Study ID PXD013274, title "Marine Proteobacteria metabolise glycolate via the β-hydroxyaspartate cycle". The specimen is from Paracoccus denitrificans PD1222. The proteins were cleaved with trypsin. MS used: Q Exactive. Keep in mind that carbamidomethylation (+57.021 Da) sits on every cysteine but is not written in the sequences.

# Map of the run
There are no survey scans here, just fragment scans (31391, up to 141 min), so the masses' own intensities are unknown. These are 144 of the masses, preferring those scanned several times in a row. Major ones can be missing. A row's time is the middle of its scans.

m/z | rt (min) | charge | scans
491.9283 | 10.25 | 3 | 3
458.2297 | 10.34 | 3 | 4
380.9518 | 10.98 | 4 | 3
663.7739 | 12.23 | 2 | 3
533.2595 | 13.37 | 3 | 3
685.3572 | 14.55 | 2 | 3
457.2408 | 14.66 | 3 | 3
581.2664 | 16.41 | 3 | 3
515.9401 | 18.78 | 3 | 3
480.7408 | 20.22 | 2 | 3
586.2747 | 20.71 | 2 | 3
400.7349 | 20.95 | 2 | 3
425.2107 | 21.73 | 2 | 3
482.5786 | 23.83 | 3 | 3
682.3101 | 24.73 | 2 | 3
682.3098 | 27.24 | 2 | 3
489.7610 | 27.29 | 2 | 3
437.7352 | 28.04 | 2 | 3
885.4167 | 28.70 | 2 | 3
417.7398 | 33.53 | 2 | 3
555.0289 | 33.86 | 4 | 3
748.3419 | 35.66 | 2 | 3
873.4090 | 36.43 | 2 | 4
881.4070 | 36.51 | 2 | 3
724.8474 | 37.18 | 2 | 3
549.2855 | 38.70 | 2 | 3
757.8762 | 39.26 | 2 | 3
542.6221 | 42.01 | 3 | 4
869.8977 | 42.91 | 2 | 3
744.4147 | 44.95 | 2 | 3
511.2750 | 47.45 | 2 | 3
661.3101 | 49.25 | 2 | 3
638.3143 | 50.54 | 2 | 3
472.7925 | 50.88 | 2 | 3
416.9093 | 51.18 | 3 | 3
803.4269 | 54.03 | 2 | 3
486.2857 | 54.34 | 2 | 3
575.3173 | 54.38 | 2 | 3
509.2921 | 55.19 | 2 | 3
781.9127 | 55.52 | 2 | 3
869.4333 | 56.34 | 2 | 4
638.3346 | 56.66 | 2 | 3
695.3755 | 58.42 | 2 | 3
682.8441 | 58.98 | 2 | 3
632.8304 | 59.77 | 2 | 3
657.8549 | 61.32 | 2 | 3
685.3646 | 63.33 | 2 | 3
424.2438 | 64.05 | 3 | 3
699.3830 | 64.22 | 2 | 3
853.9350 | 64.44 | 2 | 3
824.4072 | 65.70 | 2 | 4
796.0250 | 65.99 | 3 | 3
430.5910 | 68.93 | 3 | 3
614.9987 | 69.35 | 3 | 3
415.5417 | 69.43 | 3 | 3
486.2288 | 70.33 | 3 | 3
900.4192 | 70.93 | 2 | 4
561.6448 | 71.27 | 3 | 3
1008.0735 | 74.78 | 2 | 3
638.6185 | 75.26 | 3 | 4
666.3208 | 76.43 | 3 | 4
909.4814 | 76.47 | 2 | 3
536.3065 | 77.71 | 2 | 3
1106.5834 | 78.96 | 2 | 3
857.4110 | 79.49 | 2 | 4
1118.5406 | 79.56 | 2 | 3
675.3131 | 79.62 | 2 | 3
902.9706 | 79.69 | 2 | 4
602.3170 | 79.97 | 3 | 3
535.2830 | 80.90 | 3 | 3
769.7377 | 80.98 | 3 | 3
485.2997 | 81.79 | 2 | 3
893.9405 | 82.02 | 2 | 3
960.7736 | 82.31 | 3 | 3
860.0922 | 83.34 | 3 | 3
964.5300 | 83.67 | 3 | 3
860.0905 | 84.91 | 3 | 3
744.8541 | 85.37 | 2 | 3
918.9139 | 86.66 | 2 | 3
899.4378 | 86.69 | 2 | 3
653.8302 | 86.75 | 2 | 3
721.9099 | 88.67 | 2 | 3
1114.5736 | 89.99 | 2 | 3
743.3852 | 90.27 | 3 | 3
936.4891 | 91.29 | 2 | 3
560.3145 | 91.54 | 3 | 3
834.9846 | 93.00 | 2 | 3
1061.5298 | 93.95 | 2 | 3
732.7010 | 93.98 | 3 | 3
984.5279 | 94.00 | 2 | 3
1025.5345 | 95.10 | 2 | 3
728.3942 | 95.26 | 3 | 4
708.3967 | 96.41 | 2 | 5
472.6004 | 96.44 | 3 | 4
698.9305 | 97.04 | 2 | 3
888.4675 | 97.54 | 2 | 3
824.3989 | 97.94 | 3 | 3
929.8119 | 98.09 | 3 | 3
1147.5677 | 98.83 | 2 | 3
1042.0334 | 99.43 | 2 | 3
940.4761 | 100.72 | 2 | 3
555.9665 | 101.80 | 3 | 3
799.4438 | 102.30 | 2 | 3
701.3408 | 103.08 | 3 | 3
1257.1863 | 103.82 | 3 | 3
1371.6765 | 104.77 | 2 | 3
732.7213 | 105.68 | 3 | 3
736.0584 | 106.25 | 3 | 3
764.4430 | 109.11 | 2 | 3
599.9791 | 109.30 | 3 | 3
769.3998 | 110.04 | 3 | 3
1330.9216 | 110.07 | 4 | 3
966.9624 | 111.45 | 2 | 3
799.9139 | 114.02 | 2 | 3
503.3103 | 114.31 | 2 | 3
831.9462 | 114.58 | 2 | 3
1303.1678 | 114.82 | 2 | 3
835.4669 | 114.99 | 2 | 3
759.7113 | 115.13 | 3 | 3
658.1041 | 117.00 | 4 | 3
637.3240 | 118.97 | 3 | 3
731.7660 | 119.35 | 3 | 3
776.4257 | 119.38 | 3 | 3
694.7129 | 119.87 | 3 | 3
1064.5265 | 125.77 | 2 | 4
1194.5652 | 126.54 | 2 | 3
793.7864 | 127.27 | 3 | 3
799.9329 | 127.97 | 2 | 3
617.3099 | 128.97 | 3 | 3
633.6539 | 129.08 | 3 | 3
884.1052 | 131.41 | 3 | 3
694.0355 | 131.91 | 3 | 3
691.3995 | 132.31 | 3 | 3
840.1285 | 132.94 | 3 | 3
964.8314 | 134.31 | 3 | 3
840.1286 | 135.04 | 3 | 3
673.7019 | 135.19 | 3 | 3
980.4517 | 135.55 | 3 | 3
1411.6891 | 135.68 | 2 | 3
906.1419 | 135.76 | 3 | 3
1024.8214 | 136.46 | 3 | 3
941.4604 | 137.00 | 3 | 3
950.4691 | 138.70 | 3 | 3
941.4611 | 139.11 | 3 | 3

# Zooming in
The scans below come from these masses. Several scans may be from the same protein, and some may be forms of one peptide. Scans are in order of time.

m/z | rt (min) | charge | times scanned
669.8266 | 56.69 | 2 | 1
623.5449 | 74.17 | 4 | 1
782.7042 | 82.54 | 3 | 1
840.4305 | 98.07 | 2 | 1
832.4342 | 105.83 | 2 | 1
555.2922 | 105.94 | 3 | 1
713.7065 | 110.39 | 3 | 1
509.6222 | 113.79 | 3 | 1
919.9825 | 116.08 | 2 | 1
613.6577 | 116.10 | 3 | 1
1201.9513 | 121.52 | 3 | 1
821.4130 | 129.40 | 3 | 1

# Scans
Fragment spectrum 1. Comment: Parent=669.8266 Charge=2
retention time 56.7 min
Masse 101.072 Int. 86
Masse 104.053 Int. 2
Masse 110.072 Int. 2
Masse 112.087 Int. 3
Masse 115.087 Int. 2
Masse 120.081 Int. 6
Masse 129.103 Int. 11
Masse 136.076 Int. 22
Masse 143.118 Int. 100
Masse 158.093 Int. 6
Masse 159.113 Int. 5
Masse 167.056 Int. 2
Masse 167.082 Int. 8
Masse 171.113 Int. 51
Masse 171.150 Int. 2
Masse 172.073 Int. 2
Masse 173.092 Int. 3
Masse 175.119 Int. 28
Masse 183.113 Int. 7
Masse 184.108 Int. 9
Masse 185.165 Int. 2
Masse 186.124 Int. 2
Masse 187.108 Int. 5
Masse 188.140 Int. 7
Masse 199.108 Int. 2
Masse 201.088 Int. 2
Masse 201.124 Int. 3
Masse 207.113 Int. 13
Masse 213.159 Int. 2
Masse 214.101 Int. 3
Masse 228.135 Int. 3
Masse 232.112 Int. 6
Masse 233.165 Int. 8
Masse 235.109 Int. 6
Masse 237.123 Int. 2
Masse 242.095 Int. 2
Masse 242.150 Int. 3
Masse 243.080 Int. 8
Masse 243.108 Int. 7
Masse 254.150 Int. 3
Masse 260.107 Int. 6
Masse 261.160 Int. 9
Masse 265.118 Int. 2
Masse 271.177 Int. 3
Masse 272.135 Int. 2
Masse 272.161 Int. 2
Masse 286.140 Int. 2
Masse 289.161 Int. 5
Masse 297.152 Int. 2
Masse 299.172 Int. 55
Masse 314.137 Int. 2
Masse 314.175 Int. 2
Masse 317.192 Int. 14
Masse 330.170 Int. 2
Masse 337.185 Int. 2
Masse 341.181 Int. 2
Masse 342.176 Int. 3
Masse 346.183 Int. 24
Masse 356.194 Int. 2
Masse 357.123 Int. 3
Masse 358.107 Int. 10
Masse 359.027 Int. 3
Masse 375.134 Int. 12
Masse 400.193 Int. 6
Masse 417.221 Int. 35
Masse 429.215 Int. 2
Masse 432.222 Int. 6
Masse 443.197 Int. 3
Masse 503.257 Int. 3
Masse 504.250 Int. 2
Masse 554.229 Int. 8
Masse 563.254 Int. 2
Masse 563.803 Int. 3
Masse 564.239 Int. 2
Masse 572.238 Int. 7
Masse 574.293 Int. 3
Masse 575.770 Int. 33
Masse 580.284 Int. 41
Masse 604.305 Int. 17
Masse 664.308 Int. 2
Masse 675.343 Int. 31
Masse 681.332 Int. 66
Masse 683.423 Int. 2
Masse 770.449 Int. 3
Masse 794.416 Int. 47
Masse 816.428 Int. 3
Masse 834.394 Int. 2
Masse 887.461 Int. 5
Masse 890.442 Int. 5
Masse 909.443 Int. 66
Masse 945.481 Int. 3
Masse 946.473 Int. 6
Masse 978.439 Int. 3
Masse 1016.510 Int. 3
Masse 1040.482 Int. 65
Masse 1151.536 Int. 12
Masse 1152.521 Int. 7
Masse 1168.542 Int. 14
ID: GIQMDLTYAGNR, confident, 99%
Peak annotations:
imm. Q 101.07
imm. M 104.05
imm. R-NH3 112.09
imm. Y 136.08
a2 143.12
y1-NH3 158.09
b2 171.11
GN internal 172.07
y1 175.12
QM-CO internal 232.11
TY-CO internal 237.12
IQ internal 242.15
AGN internal 243.11
QM internal 260.11
TY internal 265.12
a3 271.18
y2-NH3 272.14
y2 289.16
b3 299.17
y3 346.18
QMD internal 375.13
y4-NH3 400.19
y4 417.22
y5-NH3 563.25
y10-H2O++ 575.77
y5 580.28
y6-NH3 664.31
y6 681.33
y7 794.42
y8 909.44
y9 1040.48
y10 1168.54
Another precursor seems to contribute: AYSNQVQVVAGNVATADAAR, 3+, precursor 669.01. Ions: b2 235.11, y3 317.19, y4 432.22, y5 503.26, b5 564.24, y6 604.31, y7 675.34, b8 890.44, y10 945.48, y11 1016.51

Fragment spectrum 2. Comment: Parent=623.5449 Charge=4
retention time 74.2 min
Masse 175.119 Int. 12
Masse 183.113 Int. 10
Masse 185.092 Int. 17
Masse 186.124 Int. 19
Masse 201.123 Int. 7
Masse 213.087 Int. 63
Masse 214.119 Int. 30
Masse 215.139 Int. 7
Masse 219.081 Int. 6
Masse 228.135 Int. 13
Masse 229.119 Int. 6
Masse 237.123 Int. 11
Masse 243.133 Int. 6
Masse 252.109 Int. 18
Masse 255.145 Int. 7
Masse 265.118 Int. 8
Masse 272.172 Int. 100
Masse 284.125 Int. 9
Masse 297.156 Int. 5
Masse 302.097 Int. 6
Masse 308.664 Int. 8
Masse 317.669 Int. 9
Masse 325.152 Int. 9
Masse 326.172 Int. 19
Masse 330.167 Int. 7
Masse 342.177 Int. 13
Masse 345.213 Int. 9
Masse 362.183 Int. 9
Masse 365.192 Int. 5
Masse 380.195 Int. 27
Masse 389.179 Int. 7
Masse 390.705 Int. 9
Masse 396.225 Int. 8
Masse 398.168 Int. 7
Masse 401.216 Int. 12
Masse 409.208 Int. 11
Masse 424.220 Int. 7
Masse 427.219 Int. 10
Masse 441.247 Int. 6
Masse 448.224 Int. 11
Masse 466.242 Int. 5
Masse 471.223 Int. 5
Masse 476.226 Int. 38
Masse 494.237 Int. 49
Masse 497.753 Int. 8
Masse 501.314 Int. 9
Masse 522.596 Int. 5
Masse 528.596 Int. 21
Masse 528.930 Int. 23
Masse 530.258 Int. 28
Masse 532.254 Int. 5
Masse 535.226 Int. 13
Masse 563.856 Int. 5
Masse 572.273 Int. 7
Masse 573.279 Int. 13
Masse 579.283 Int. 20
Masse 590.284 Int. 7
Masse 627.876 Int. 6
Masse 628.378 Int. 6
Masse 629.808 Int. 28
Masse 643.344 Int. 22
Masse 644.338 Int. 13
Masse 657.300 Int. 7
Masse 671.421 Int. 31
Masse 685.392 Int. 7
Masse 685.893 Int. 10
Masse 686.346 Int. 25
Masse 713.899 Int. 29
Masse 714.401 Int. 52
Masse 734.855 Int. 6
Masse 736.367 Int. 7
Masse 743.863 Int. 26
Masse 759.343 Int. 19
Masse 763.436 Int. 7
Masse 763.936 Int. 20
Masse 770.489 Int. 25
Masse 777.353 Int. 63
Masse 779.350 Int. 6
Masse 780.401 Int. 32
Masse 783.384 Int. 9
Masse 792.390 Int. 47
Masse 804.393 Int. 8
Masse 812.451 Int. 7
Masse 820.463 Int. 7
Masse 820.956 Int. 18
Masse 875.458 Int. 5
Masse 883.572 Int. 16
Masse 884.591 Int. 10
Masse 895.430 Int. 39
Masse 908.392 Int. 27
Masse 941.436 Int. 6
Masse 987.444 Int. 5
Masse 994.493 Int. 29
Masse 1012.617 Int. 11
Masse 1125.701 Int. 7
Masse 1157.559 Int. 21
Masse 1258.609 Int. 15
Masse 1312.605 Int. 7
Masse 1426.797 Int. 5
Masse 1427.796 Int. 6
ID: ELHNPADMPDLTYVDHIEEPR, confident, 99%
Peak annotations:
y1 175.12
PD-CO internal 185.09
DL-CO internal 201.12
PD internal 213.09
a2 215.14
DL internal 229.12
TY-CO internal 237.12
b2 243.13
HN internal 252.11
y2-NH3 255.15
TY internal 265.12
y2 272.17
PAD internal 284.13
PDL internal 326.17
DLT internal 330.17
b3-H2O 362.18
LHN internal 365.19
b3 380.20
b7++ 389.18
y6++ 390.71
NPAD internal 398.17
y3 401.22
PDLT internal 427.22
y7++ 448.22
a4 466.24
b4-H2O 476.23
b4 494.24
y8++ 497.75
y13+++ 528.60
y13+++ iso1 528.93
y4 530.26
y14+++ 572.27
b5-H2O 573.28
y9++ 579.28
PDLTY internal 590.28
y10++ 629.81
y5 643.34
y11++ 686.35
y12-H2O++ 734.86
y12++ 743.86
b7-H2O 759.34
b7 777.35
y6 780.40
y13-H2O++ 783.38
y13++ 792.39
y7 895.43
b8 908.39
b9-H2O 987.44
y8 994.49
y9 1157.56
y10 1258.61
Another precursor seems to contribute: GAVNVGDELEIVGIRPTK, 3+, precursor 623.01. Ions: b3 228.14, b4 342.18, y3 345.21, b5 441.25, y4 501.31, y6 671.42, y7 770.49, y8 883.57, y9 1012.62, y10 1125.70, y13 1426.80

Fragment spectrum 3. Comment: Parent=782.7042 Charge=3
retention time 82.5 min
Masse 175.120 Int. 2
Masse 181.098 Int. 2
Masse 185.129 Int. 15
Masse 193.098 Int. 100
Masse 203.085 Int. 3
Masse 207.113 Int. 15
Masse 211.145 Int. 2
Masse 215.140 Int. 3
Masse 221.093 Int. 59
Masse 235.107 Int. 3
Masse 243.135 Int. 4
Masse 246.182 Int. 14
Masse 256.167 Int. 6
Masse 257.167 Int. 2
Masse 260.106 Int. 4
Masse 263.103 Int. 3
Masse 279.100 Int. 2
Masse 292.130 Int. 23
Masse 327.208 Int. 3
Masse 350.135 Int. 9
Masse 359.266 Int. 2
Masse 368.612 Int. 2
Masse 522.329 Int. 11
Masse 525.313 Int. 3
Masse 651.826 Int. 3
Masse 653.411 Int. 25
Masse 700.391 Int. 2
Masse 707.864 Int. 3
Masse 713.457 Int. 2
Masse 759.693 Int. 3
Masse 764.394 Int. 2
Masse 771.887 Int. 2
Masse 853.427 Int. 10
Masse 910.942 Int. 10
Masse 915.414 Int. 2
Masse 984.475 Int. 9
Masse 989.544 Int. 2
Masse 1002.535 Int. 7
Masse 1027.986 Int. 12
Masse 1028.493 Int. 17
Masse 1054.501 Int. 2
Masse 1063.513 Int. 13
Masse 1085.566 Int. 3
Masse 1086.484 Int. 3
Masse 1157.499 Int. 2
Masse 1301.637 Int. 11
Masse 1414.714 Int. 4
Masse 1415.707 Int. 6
ID: GYASFDYQISEYREDYLVK, confident, 99%
Peak annotations:
a2 193.10
b2-H2O 203.09
YA-CO internal 207.11
b2 221.09
YA internal 235.11
y2 246.18
FD internal 263.10
DY internal 279.10
b3 292.13
SFD internal 350.14
y3 359.27
y4 522.33
y11++ 707.86
y13++ 853.43
y14++ 910.94
y15++ 984.48
y16++ 1027.99
y16++ iso1 1028.49
y17-H2O++ 1054.50
y17++ 1063.51
y8 1085.57
y10 1301.64
y11 1414.71
y11 iso1 1415.71

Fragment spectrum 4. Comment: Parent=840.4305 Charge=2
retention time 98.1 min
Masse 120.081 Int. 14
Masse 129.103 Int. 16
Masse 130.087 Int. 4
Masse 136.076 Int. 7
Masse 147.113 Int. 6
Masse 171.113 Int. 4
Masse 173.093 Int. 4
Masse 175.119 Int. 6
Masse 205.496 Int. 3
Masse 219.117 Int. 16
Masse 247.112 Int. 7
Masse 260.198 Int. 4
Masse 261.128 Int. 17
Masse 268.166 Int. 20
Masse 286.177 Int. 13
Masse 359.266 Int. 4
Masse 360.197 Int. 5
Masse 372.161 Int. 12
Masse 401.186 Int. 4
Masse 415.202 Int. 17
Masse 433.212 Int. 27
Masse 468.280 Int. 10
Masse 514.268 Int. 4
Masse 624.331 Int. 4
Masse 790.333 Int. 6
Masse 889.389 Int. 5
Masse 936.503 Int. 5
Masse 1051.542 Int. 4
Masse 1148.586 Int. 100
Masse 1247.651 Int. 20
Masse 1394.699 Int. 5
ID: ATIM[Oxidation]VPDEYLGDVLK, confident, 99%
Peak annotations:
y1-H2O 129.10
y1-NH3 130.09
imm. Y 136.08
y1 147.11
LG internal 171.11
b2 173.09
M[Oxidation]V-CO internal 219.12
M[Oxidation]V internal 247.11
y2 260.20
IM[Oxidation] internal 261.13
b3-H2O 268.17
b3 286.18
y3 359.27
IM[Oxidation]V internal 360.20
b4-H2O 415.20
b4 433.21
b5-CH4SO 468.28
b5-H2O 514.27
y11++ 624.33
y8 936.50
y9 1051.54
y10 1148.59
y11 1247.65
y12 1394.70

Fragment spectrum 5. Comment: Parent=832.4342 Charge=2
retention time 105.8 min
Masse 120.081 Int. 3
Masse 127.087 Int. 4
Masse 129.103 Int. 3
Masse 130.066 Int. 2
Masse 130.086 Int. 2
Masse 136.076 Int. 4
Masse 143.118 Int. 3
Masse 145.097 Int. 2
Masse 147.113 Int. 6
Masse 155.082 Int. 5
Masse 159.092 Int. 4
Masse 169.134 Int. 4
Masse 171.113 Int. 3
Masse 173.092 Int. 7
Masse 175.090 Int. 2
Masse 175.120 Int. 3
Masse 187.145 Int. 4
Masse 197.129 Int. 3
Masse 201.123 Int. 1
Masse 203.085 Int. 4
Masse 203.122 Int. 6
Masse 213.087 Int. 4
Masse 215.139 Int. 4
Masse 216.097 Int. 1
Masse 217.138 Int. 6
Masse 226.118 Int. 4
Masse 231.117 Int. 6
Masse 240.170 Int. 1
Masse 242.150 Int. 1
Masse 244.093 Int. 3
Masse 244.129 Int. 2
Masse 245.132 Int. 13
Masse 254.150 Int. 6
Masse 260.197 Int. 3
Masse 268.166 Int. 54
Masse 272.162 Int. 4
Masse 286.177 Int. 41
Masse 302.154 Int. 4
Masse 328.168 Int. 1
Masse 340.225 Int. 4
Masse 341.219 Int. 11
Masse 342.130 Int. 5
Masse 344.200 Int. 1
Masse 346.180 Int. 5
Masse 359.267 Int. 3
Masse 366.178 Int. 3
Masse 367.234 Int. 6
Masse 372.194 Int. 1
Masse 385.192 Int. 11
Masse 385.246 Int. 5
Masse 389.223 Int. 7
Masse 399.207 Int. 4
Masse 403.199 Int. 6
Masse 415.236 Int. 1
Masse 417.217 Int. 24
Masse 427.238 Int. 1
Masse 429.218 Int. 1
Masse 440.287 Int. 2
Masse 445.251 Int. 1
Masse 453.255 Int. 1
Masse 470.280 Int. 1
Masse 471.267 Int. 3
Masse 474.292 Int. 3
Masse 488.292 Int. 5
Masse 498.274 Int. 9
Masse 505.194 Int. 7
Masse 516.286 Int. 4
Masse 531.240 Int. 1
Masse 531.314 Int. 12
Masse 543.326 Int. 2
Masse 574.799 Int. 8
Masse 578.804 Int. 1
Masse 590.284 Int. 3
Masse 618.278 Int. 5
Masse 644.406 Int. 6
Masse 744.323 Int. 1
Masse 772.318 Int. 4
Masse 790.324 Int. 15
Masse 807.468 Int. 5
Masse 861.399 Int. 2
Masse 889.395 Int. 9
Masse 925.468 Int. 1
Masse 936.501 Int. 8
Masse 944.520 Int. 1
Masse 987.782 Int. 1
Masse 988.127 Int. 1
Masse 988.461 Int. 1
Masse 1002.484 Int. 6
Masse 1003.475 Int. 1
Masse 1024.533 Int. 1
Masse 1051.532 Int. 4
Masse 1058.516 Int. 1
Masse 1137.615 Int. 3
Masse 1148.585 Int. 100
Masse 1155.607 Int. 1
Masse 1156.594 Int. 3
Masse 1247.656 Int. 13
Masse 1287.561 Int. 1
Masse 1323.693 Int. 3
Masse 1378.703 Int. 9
Relative to scan 4, this peptide measures about 15.99 Da lighter. Shared peaks include scan 4's b3, y1, y2, y3, y8, y9, y10 and y11. Moved by the same mass: that scan's b4 to 417.22, y12 to 1378.70.
ID: ATIMVPDEYLGDVLK, confident, 99%
Peak annotations:
y1-H2O 129.10
y1-NH3 130.09
imm. Y 136.08
LG-CO internal 143.12
a2 145.10
y1 147.11
b2-H2O 155.08
VP-CO internal 169.13
LG internal 171.11
b2 173.09
TI-CO internal 187.15
VP internal 197.13
MV-CO internal 203.12
PD internal 213.09
TI internal 215.14
IM-CO internal 217.14
MV internal 231.12
IM internal 245.13
y2 260.20
b3-H2O 268.17
b3 286.18
MVP internal 328.17
PDE internal 342.13
IMV internal 344.20
TIM internal 346.18
y3 359.27
a4 389.22
b4-H2O 399.21
b4 417.22
TIMV internal 445.25
y4 474.29
a5 488.29
b5-H2O 498.27
PDEY internal 505.19
b5 516.29
y5 531.31
y10++ 574.80
PDEYL internal 618.28
y6 644.41
y7 807.47
y8 936.50
y9 1051.53
y10 1148.59
y11 1247.66
y12 1378.70

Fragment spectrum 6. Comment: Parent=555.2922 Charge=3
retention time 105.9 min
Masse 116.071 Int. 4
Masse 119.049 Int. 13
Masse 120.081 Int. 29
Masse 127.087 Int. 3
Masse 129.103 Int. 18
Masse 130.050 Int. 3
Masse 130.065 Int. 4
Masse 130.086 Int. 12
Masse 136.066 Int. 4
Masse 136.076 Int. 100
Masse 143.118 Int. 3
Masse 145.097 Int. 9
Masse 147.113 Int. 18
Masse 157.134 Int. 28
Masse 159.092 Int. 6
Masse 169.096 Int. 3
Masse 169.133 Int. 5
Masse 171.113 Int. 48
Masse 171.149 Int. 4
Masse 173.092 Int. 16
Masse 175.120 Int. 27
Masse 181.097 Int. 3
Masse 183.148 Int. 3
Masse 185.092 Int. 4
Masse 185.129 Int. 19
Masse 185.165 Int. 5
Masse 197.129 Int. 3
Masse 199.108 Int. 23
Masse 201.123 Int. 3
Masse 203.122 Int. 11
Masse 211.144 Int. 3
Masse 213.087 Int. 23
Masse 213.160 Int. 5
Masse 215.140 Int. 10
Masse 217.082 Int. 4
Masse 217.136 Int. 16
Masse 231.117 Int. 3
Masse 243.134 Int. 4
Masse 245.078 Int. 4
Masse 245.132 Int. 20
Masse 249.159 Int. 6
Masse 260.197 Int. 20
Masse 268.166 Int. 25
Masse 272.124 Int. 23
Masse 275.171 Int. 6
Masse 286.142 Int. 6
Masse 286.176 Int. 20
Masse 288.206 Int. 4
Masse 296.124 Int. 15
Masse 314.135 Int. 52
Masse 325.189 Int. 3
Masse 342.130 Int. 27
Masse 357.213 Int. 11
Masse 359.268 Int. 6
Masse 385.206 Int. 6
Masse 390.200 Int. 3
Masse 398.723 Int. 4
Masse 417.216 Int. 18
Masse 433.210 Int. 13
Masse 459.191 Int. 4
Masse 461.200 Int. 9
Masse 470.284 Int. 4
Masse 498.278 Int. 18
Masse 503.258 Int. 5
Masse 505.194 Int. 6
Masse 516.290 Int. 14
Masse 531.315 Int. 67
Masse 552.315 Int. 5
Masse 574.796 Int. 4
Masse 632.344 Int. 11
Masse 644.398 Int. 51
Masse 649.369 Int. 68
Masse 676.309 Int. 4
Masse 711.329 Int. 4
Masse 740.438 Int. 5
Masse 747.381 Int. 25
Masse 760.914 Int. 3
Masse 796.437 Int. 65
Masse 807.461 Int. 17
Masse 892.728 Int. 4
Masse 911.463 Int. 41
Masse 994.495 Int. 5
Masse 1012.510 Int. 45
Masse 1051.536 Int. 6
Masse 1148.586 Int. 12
Same neutral mass as scan 5, at another charge and at about the same time. Recurring here: scan 5's y2, y3, y5, y6, y7, y9, y10 and y10++.
ID: ATIMVPDEYLGDVLK, confident, 99%
Peak annotations:
y1-H2O 129.10
y1-NH3 130.09
imm. Y 136.08
a2 145.10
y1 147.11
b2 173.09
y2 260.20
b3-H2O 268.17
GDV internal 272.12
LGD internal 286.14
b3 286.18
PDE internal 342.13
y3 359.27
LGDV internal 385.21
b4 417.22
b5-H2O 498.28
PDEY internal 505.19
b5 516.29
y5 531.32
y10++ 574.80
y6 644.40
y7 807.46
y9 1051.54
y10 1148.59

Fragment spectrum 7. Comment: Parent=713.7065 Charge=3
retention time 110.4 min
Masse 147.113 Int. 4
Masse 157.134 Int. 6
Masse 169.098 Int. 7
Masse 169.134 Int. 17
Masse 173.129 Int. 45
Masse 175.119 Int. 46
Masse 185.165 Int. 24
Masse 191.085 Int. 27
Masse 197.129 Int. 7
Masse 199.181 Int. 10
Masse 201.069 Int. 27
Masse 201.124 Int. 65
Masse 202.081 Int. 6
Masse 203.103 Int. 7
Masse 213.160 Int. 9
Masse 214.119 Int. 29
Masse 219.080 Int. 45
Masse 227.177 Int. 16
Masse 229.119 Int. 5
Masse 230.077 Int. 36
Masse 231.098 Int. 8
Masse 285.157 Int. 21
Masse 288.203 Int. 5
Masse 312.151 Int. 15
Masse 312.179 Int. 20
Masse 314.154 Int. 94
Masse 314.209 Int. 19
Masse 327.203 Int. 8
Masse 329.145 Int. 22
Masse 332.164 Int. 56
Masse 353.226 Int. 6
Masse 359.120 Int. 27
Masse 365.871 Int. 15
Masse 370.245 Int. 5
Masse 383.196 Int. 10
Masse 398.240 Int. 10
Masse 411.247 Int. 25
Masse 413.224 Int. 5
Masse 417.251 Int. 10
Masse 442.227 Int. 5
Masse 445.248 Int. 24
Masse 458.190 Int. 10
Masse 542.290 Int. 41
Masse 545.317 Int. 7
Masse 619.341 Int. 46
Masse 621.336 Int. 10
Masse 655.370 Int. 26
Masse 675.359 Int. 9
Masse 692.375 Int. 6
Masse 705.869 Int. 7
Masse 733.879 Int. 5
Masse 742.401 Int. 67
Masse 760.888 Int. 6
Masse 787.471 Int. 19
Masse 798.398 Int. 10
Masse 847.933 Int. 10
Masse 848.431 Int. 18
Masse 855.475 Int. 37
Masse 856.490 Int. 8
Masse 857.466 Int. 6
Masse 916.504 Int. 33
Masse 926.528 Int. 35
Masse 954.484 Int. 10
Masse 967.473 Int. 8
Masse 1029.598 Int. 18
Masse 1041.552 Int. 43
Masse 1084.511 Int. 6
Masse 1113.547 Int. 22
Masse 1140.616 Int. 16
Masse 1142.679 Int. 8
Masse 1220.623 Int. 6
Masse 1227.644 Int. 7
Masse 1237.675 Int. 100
ID: MSILVNDEPVDALSIMVHR, confident, 99%
Peak annotations:
PV-CO internal 169.13
SI-CO internal 173.13
y1 175.12
LV-CO internal 185.17
a2 191.09
PV internal 197.13
IL-CO internal 199.18
b2-H2O 201.07
SI internal 201.12
ND-CO internal 202.08
LV internal 213.16
VN internal 214.12
b2 219.08
IL internal 227.18
ND internal 230.08
y2 312.18
b3-H2O 314.15
SIL internal 314.21
LVN internal 327.20
VND internal 329.15
b3 332.16
NDE internal 359.12
PVDA internal 383.20
y3 411.25
a4 417.25
LVND internal 442.23
b4 445.25
VNDE internal 458.19
y4 542.29
y11++ 619.34
y5 655.37
y12-NH3++ 675.36
y6 742.40
y14++ 798.40
y15++ 847.93
y15++ iso1 848.43
y7 855.48
y8 926.53
y9 1041.55
y10 1140.62
y11 1237.68

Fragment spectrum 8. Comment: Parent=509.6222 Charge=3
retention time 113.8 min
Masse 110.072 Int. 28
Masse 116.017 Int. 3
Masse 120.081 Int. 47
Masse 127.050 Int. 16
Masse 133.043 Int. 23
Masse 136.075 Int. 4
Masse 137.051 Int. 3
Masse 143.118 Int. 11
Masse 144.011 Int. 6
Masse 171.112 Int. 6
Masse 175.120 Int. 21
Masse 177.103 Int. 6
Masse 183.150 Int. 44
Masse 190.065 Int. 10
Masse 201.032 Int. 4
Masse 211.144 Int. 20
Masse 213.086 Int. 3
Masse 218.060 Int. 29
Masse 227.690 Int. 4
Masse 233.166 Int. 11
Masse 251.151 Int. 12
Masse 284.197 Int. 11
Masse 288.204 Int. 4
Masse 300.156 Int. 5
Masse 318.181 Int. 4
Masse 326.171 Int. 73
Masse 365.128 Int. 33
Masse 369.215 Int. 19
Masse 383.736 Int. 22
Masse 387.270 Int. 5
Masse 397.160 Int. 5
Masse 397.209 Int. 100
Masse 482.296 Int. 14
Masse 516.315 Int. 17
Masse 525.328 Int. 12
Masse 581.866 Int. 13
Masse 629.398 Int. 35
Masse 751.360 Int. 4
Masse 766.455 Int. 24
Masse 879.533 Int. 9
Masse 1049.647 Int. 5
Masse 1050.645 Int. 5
ID: CGFLGLLHLEVIR, confident, 99%
Peak annotations:
imm. H 110.07
imm. F 120.08
a1 133.04
LG-CO internal 143.12
LG internal 171.11
y1 175.12
a2 190.07
b2 218.06
LH internal 251.15
LGL internal 284.20
y2 288.20
GFL internal 318.18
b3 365.13
y6++ 383.74
y3 387.27
y4 516.32
y9++ 525.33
y10++ 581.87
y5 629.40
y6 766.46
y7 879.53
y9 1049.65
y9 iso1 1050.65

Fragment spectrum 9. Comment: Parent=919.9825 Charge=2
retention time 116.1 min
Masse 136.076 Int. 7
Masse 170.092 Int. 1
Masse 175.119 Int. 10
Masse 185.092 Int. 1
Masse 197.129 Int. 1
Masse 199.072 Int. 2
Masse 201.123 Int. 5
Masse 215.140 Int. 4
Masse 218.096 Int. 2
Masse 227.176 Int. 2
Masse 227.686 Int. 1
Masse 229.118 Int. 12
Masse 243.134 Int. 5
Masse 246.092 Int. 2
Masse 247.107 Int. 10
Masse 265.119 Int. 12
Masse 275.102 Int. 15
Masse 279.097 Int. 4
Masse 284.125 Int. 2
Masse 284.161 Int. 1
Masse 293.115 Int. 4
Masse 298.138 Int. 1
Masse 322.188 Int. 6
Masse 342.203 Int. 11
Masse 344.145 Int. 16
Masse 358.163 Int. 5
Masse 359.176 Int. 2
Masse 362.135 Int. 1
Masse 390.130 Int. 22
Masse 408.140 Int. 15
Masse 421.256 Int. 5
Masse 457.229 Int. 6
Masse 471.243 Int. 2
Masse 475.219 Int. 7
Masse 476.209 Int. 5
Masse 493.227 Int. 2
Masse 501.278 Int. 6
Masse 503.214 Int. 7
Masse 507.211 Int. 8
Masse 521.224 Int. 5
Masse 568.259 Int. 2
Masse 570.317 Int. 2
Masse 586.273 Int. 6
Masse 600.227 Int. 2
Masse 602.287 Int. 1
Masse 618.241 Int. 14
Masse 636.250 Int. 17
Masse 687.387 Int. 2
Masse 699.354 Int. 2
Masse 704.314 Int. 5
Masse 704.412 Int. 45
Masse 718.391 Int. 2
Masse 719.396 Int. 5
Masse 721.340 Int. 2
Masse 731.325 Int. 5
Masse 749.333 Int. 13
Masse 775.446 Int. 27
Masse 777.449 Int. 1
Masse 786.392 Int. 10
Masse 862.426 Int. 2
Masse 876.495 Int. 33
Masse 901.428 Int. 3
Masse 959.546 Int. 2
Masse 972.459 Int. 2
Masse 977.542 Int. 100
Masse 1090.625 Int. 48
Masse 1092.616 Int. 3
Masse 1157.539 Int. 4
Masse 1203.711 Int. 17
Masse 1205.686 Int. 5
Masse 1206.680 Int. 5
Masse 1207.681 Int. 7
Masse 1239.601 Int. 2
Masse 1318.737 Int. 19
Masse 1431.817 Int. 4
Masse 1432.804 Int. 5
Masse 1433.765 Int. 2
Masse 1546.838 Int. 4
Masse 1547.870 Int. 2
ID: EYDLDLITTAPSVVFR, confident, 99%
Peak annotations:
imm. Y 136.08
y1 175.12
PS internal 185.09
IT-H2O internal 197.13
DL-CO internal 201.12
IT internal 215.14
LI internal 227.18
DL internal 229.12
a2 265.12
b2-H2O 275.10
YD internal 279.10
PSV internal 284.16
b2 293.12
y2 322.19
LDL internal 342.20
DLD internal 344.15
b3-H2O 390.13
b3 408.14
y3 421.26
DLDL internal 457.23
a4 493.23
b4-H2O 503.21
YDLD internal 507.21
b4 521.22
b5-H2O 618.24
b5 636.25
y6-NH3 687.39
y6 704.41
a6 721.34
b6-H2O 731.33
b6 749.33
y7 775.45
b7 862.43
y8 876.50
y9 977.54
y10 1090.63
y11 1203.71
y12 1318.74
y13 1431.82
y14 1546.84

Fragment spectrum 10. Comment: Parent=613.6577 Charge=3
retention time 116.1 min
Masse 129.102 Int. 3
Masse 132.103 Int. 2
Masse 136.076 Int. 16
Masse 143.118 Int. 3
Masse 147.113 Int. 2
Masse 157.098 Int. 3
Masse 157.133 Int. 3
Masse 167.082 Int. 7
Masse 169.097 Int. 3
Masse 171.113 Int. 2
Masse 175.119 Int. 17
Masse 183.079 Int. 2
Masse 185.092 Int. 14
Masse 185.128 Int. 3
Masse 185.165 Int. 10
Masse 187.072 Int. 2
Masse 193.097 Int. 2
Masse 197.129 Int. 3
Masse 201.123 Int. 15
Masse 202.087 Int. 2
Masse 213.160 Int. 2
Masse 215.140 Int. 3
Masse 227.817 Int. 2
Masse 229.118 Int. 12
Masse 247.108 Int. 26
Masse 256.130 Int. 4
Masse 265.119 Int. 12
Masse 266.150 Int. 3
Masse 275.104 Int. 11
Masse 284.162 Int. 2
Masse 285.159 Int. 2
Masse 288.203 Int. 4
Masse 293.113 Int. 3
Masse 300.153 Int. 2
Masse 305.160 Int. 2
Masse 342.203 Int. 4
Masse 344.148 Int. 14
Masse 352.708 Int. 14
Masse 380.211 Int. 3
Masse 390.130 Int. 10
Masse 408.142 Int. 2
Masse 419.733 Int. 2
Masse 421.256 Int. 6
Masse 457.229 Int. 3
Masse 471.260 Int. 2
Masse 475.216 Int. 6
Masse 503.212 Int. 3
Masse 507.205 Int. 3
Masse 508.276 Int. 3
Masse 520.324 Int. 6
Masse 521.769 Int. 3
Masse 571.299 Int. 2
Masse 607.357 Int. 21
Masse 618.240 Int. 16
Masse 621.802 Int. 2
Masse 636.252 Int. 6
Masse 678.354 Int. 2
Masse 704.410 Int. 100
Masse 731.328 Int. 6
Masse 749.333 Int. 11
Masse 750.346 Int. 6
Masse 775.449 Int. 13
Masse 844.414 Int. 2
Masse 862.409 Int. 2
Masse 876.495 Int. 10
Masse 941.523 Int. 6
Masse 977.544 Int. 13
Same neutral mass as scan 9, in a different charge state and at about the same time. The peaks in common include that scan's b5, b6, y1, y3, y6, y7, y8 and y9.
ID: EYDLDLITTAPSVVFR, confident, 99%
Peak annotations:
imm. Y 136.08
PS-CO internal 157.10
PS-H2O internal 167.08
AP internal 169.10
y1 175.12
PS internal 185.09
IT-H2O internal 197.13
DL-CO internal 201.12
IT internal 215.14
DL internal 229.12
APS internal 256.13
a2 265.12
PSV-H2O internal 266.15
b2-H2O 275.10
PSV internal 284.16
b2 293.11
y2-NH3 305.16
LDL internal 342.20
DLD internal 344.15
y6++ 352.71
b3-H2O 390.13
b3 408.14
y3 421.26
DLDL internal 457.23
b4-H2O 503.21
y4 520.32
y5 607.36
b5-H2O 618.24
b5 636.25
y6 704.41
b6-H2O 731.33
b6 749.33
y7 775.45
b7-H2O 844.41
y8 876.50
y9 977.54

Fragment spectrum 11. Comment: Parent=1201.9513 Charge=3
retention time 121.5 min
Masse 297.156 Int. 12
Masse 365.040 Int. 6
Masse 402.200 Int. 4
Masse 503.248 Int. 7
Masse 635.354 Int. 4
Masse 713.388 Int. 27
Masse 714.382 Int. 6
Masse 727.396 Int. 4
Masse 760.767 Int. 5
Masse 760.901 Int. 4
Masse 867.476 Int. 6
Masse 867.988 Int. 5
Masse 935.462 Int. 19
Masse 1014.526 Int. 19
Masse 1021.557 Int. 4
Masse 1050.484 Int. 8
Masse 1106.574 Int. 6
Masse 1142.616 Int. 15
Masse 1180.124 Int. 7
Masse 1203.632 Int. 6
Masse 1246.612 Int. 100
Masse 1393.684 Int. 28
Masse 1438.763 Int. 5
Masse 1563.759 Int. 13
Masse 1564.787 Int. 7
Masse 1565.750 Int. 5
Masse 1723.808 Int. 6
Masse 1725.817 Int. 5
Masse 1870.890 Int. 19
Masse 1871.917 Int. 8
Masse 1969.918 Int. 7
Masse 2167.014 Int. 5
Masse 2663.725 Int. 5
ID: KGTDTPLPGFKPAQPVVFCGLFPVDANDFEALR, probable, 90%
Peak annotations:
PAQ internal 297.16
b4 402.20
b5 503.25
y5 635.35
b7 713.39
b17++ 867.48
y8 935.46
b10 1014.53
y9 1050.48
b11 1142.62
y11 1246.61
y12 1393.68
b14 1438.76
y14 1563.76
y15 1723.81
y16 1870.89
y17 1969.92

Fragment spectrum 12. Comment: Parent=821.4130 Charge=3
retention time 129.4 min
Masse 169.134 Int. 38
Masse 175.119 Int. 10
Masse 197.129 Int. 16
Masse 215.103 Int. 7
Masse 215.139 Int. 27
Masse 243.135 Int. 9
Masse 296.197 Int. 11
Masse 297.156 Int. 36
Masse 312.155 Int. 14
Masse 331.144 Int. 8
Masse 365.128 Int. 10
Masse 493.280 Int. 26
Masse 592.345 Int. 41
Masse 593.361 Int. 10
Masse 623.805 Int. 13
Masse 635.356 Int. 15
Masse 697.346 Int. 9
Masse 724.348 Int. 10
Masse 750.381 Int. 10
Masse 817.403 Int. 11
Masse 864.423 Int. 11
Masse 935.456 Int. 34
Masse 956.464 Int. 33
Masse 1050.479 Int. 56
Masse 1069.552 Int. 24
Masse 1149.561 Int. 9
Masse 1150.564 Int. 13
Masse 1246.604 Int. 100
Relative to scan 11, the neutral mass is about 1141.61 Da lighter. Shared peaks include scan 11's y5, y8, y9 and y11. Moved by the same mass: that scan's b14 to 297.16 (b3 here).
ID: PAQPVVFCGLFPVDANDFEALR, confident, 99%
Peak annotations:
PV-CO internal 169.13
y1 175.12
PV internal 197.13
VD internal 215.10
PVV internal 296.20
b3 297.16
PVD internal 312.16
CGL internal 331.14
FCG internal 365.13
b5 493.28
b6 592.35
y11++ 623.81
y5 635.36
y12++ 697.35
y6 750.38
y7 864.42
y8 935.46
b9 956.46
y9 1050.48
b10 1069.55
y10 1149.56
y10 iso1 1150.56
y11 1246.60

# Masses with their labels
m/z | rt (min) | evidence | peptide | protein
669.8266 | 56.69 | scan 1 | GIQMDLTYAGNR | lepA
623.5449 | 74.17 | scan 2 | ELHNPADMPDLTYVDHIEEPR | lepA
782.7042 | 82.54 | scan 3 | GYASFDYQISEYREDYLVK | lepA
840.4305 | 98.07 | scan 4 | ATIM[Oxidation]VPDEYLGDVLK | lepA
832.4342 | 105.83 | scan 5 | ATIMVPDEYLGDVLK | lepA
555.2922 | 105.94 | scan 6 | ATIMVPDEYLGDVLK | lepA
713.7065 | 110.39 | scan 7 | MSILVNDEPVDALSIMVHR | lepA
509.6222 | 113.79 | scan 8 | CGFLGLLHLEVIR | lepA
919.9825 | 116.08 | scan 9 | EYDLDLITTAPSVVFR | lepA
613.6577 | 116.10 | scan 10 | EYDLDLITTAPSVVFR | lepA
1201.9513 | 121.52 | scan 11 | KGTDTPLPGFKPAQPVVFCGLFPVDANDFEALR | lepA
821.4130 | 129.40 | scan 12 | PAQPVVFCGLFPVDANDFEALR | lepA

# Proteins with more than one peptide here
- Scans 1, 2, 3, 4, 5, 6, 7, 8, 9, 10, 11 and 12: 9 peptides of Elongation factor 4 (lepA, A1BAD7). These scans cover residues 297-329, 358-370, 376-391, 401-421, 424-438, 445-456 and 482-519 of its 614 residues.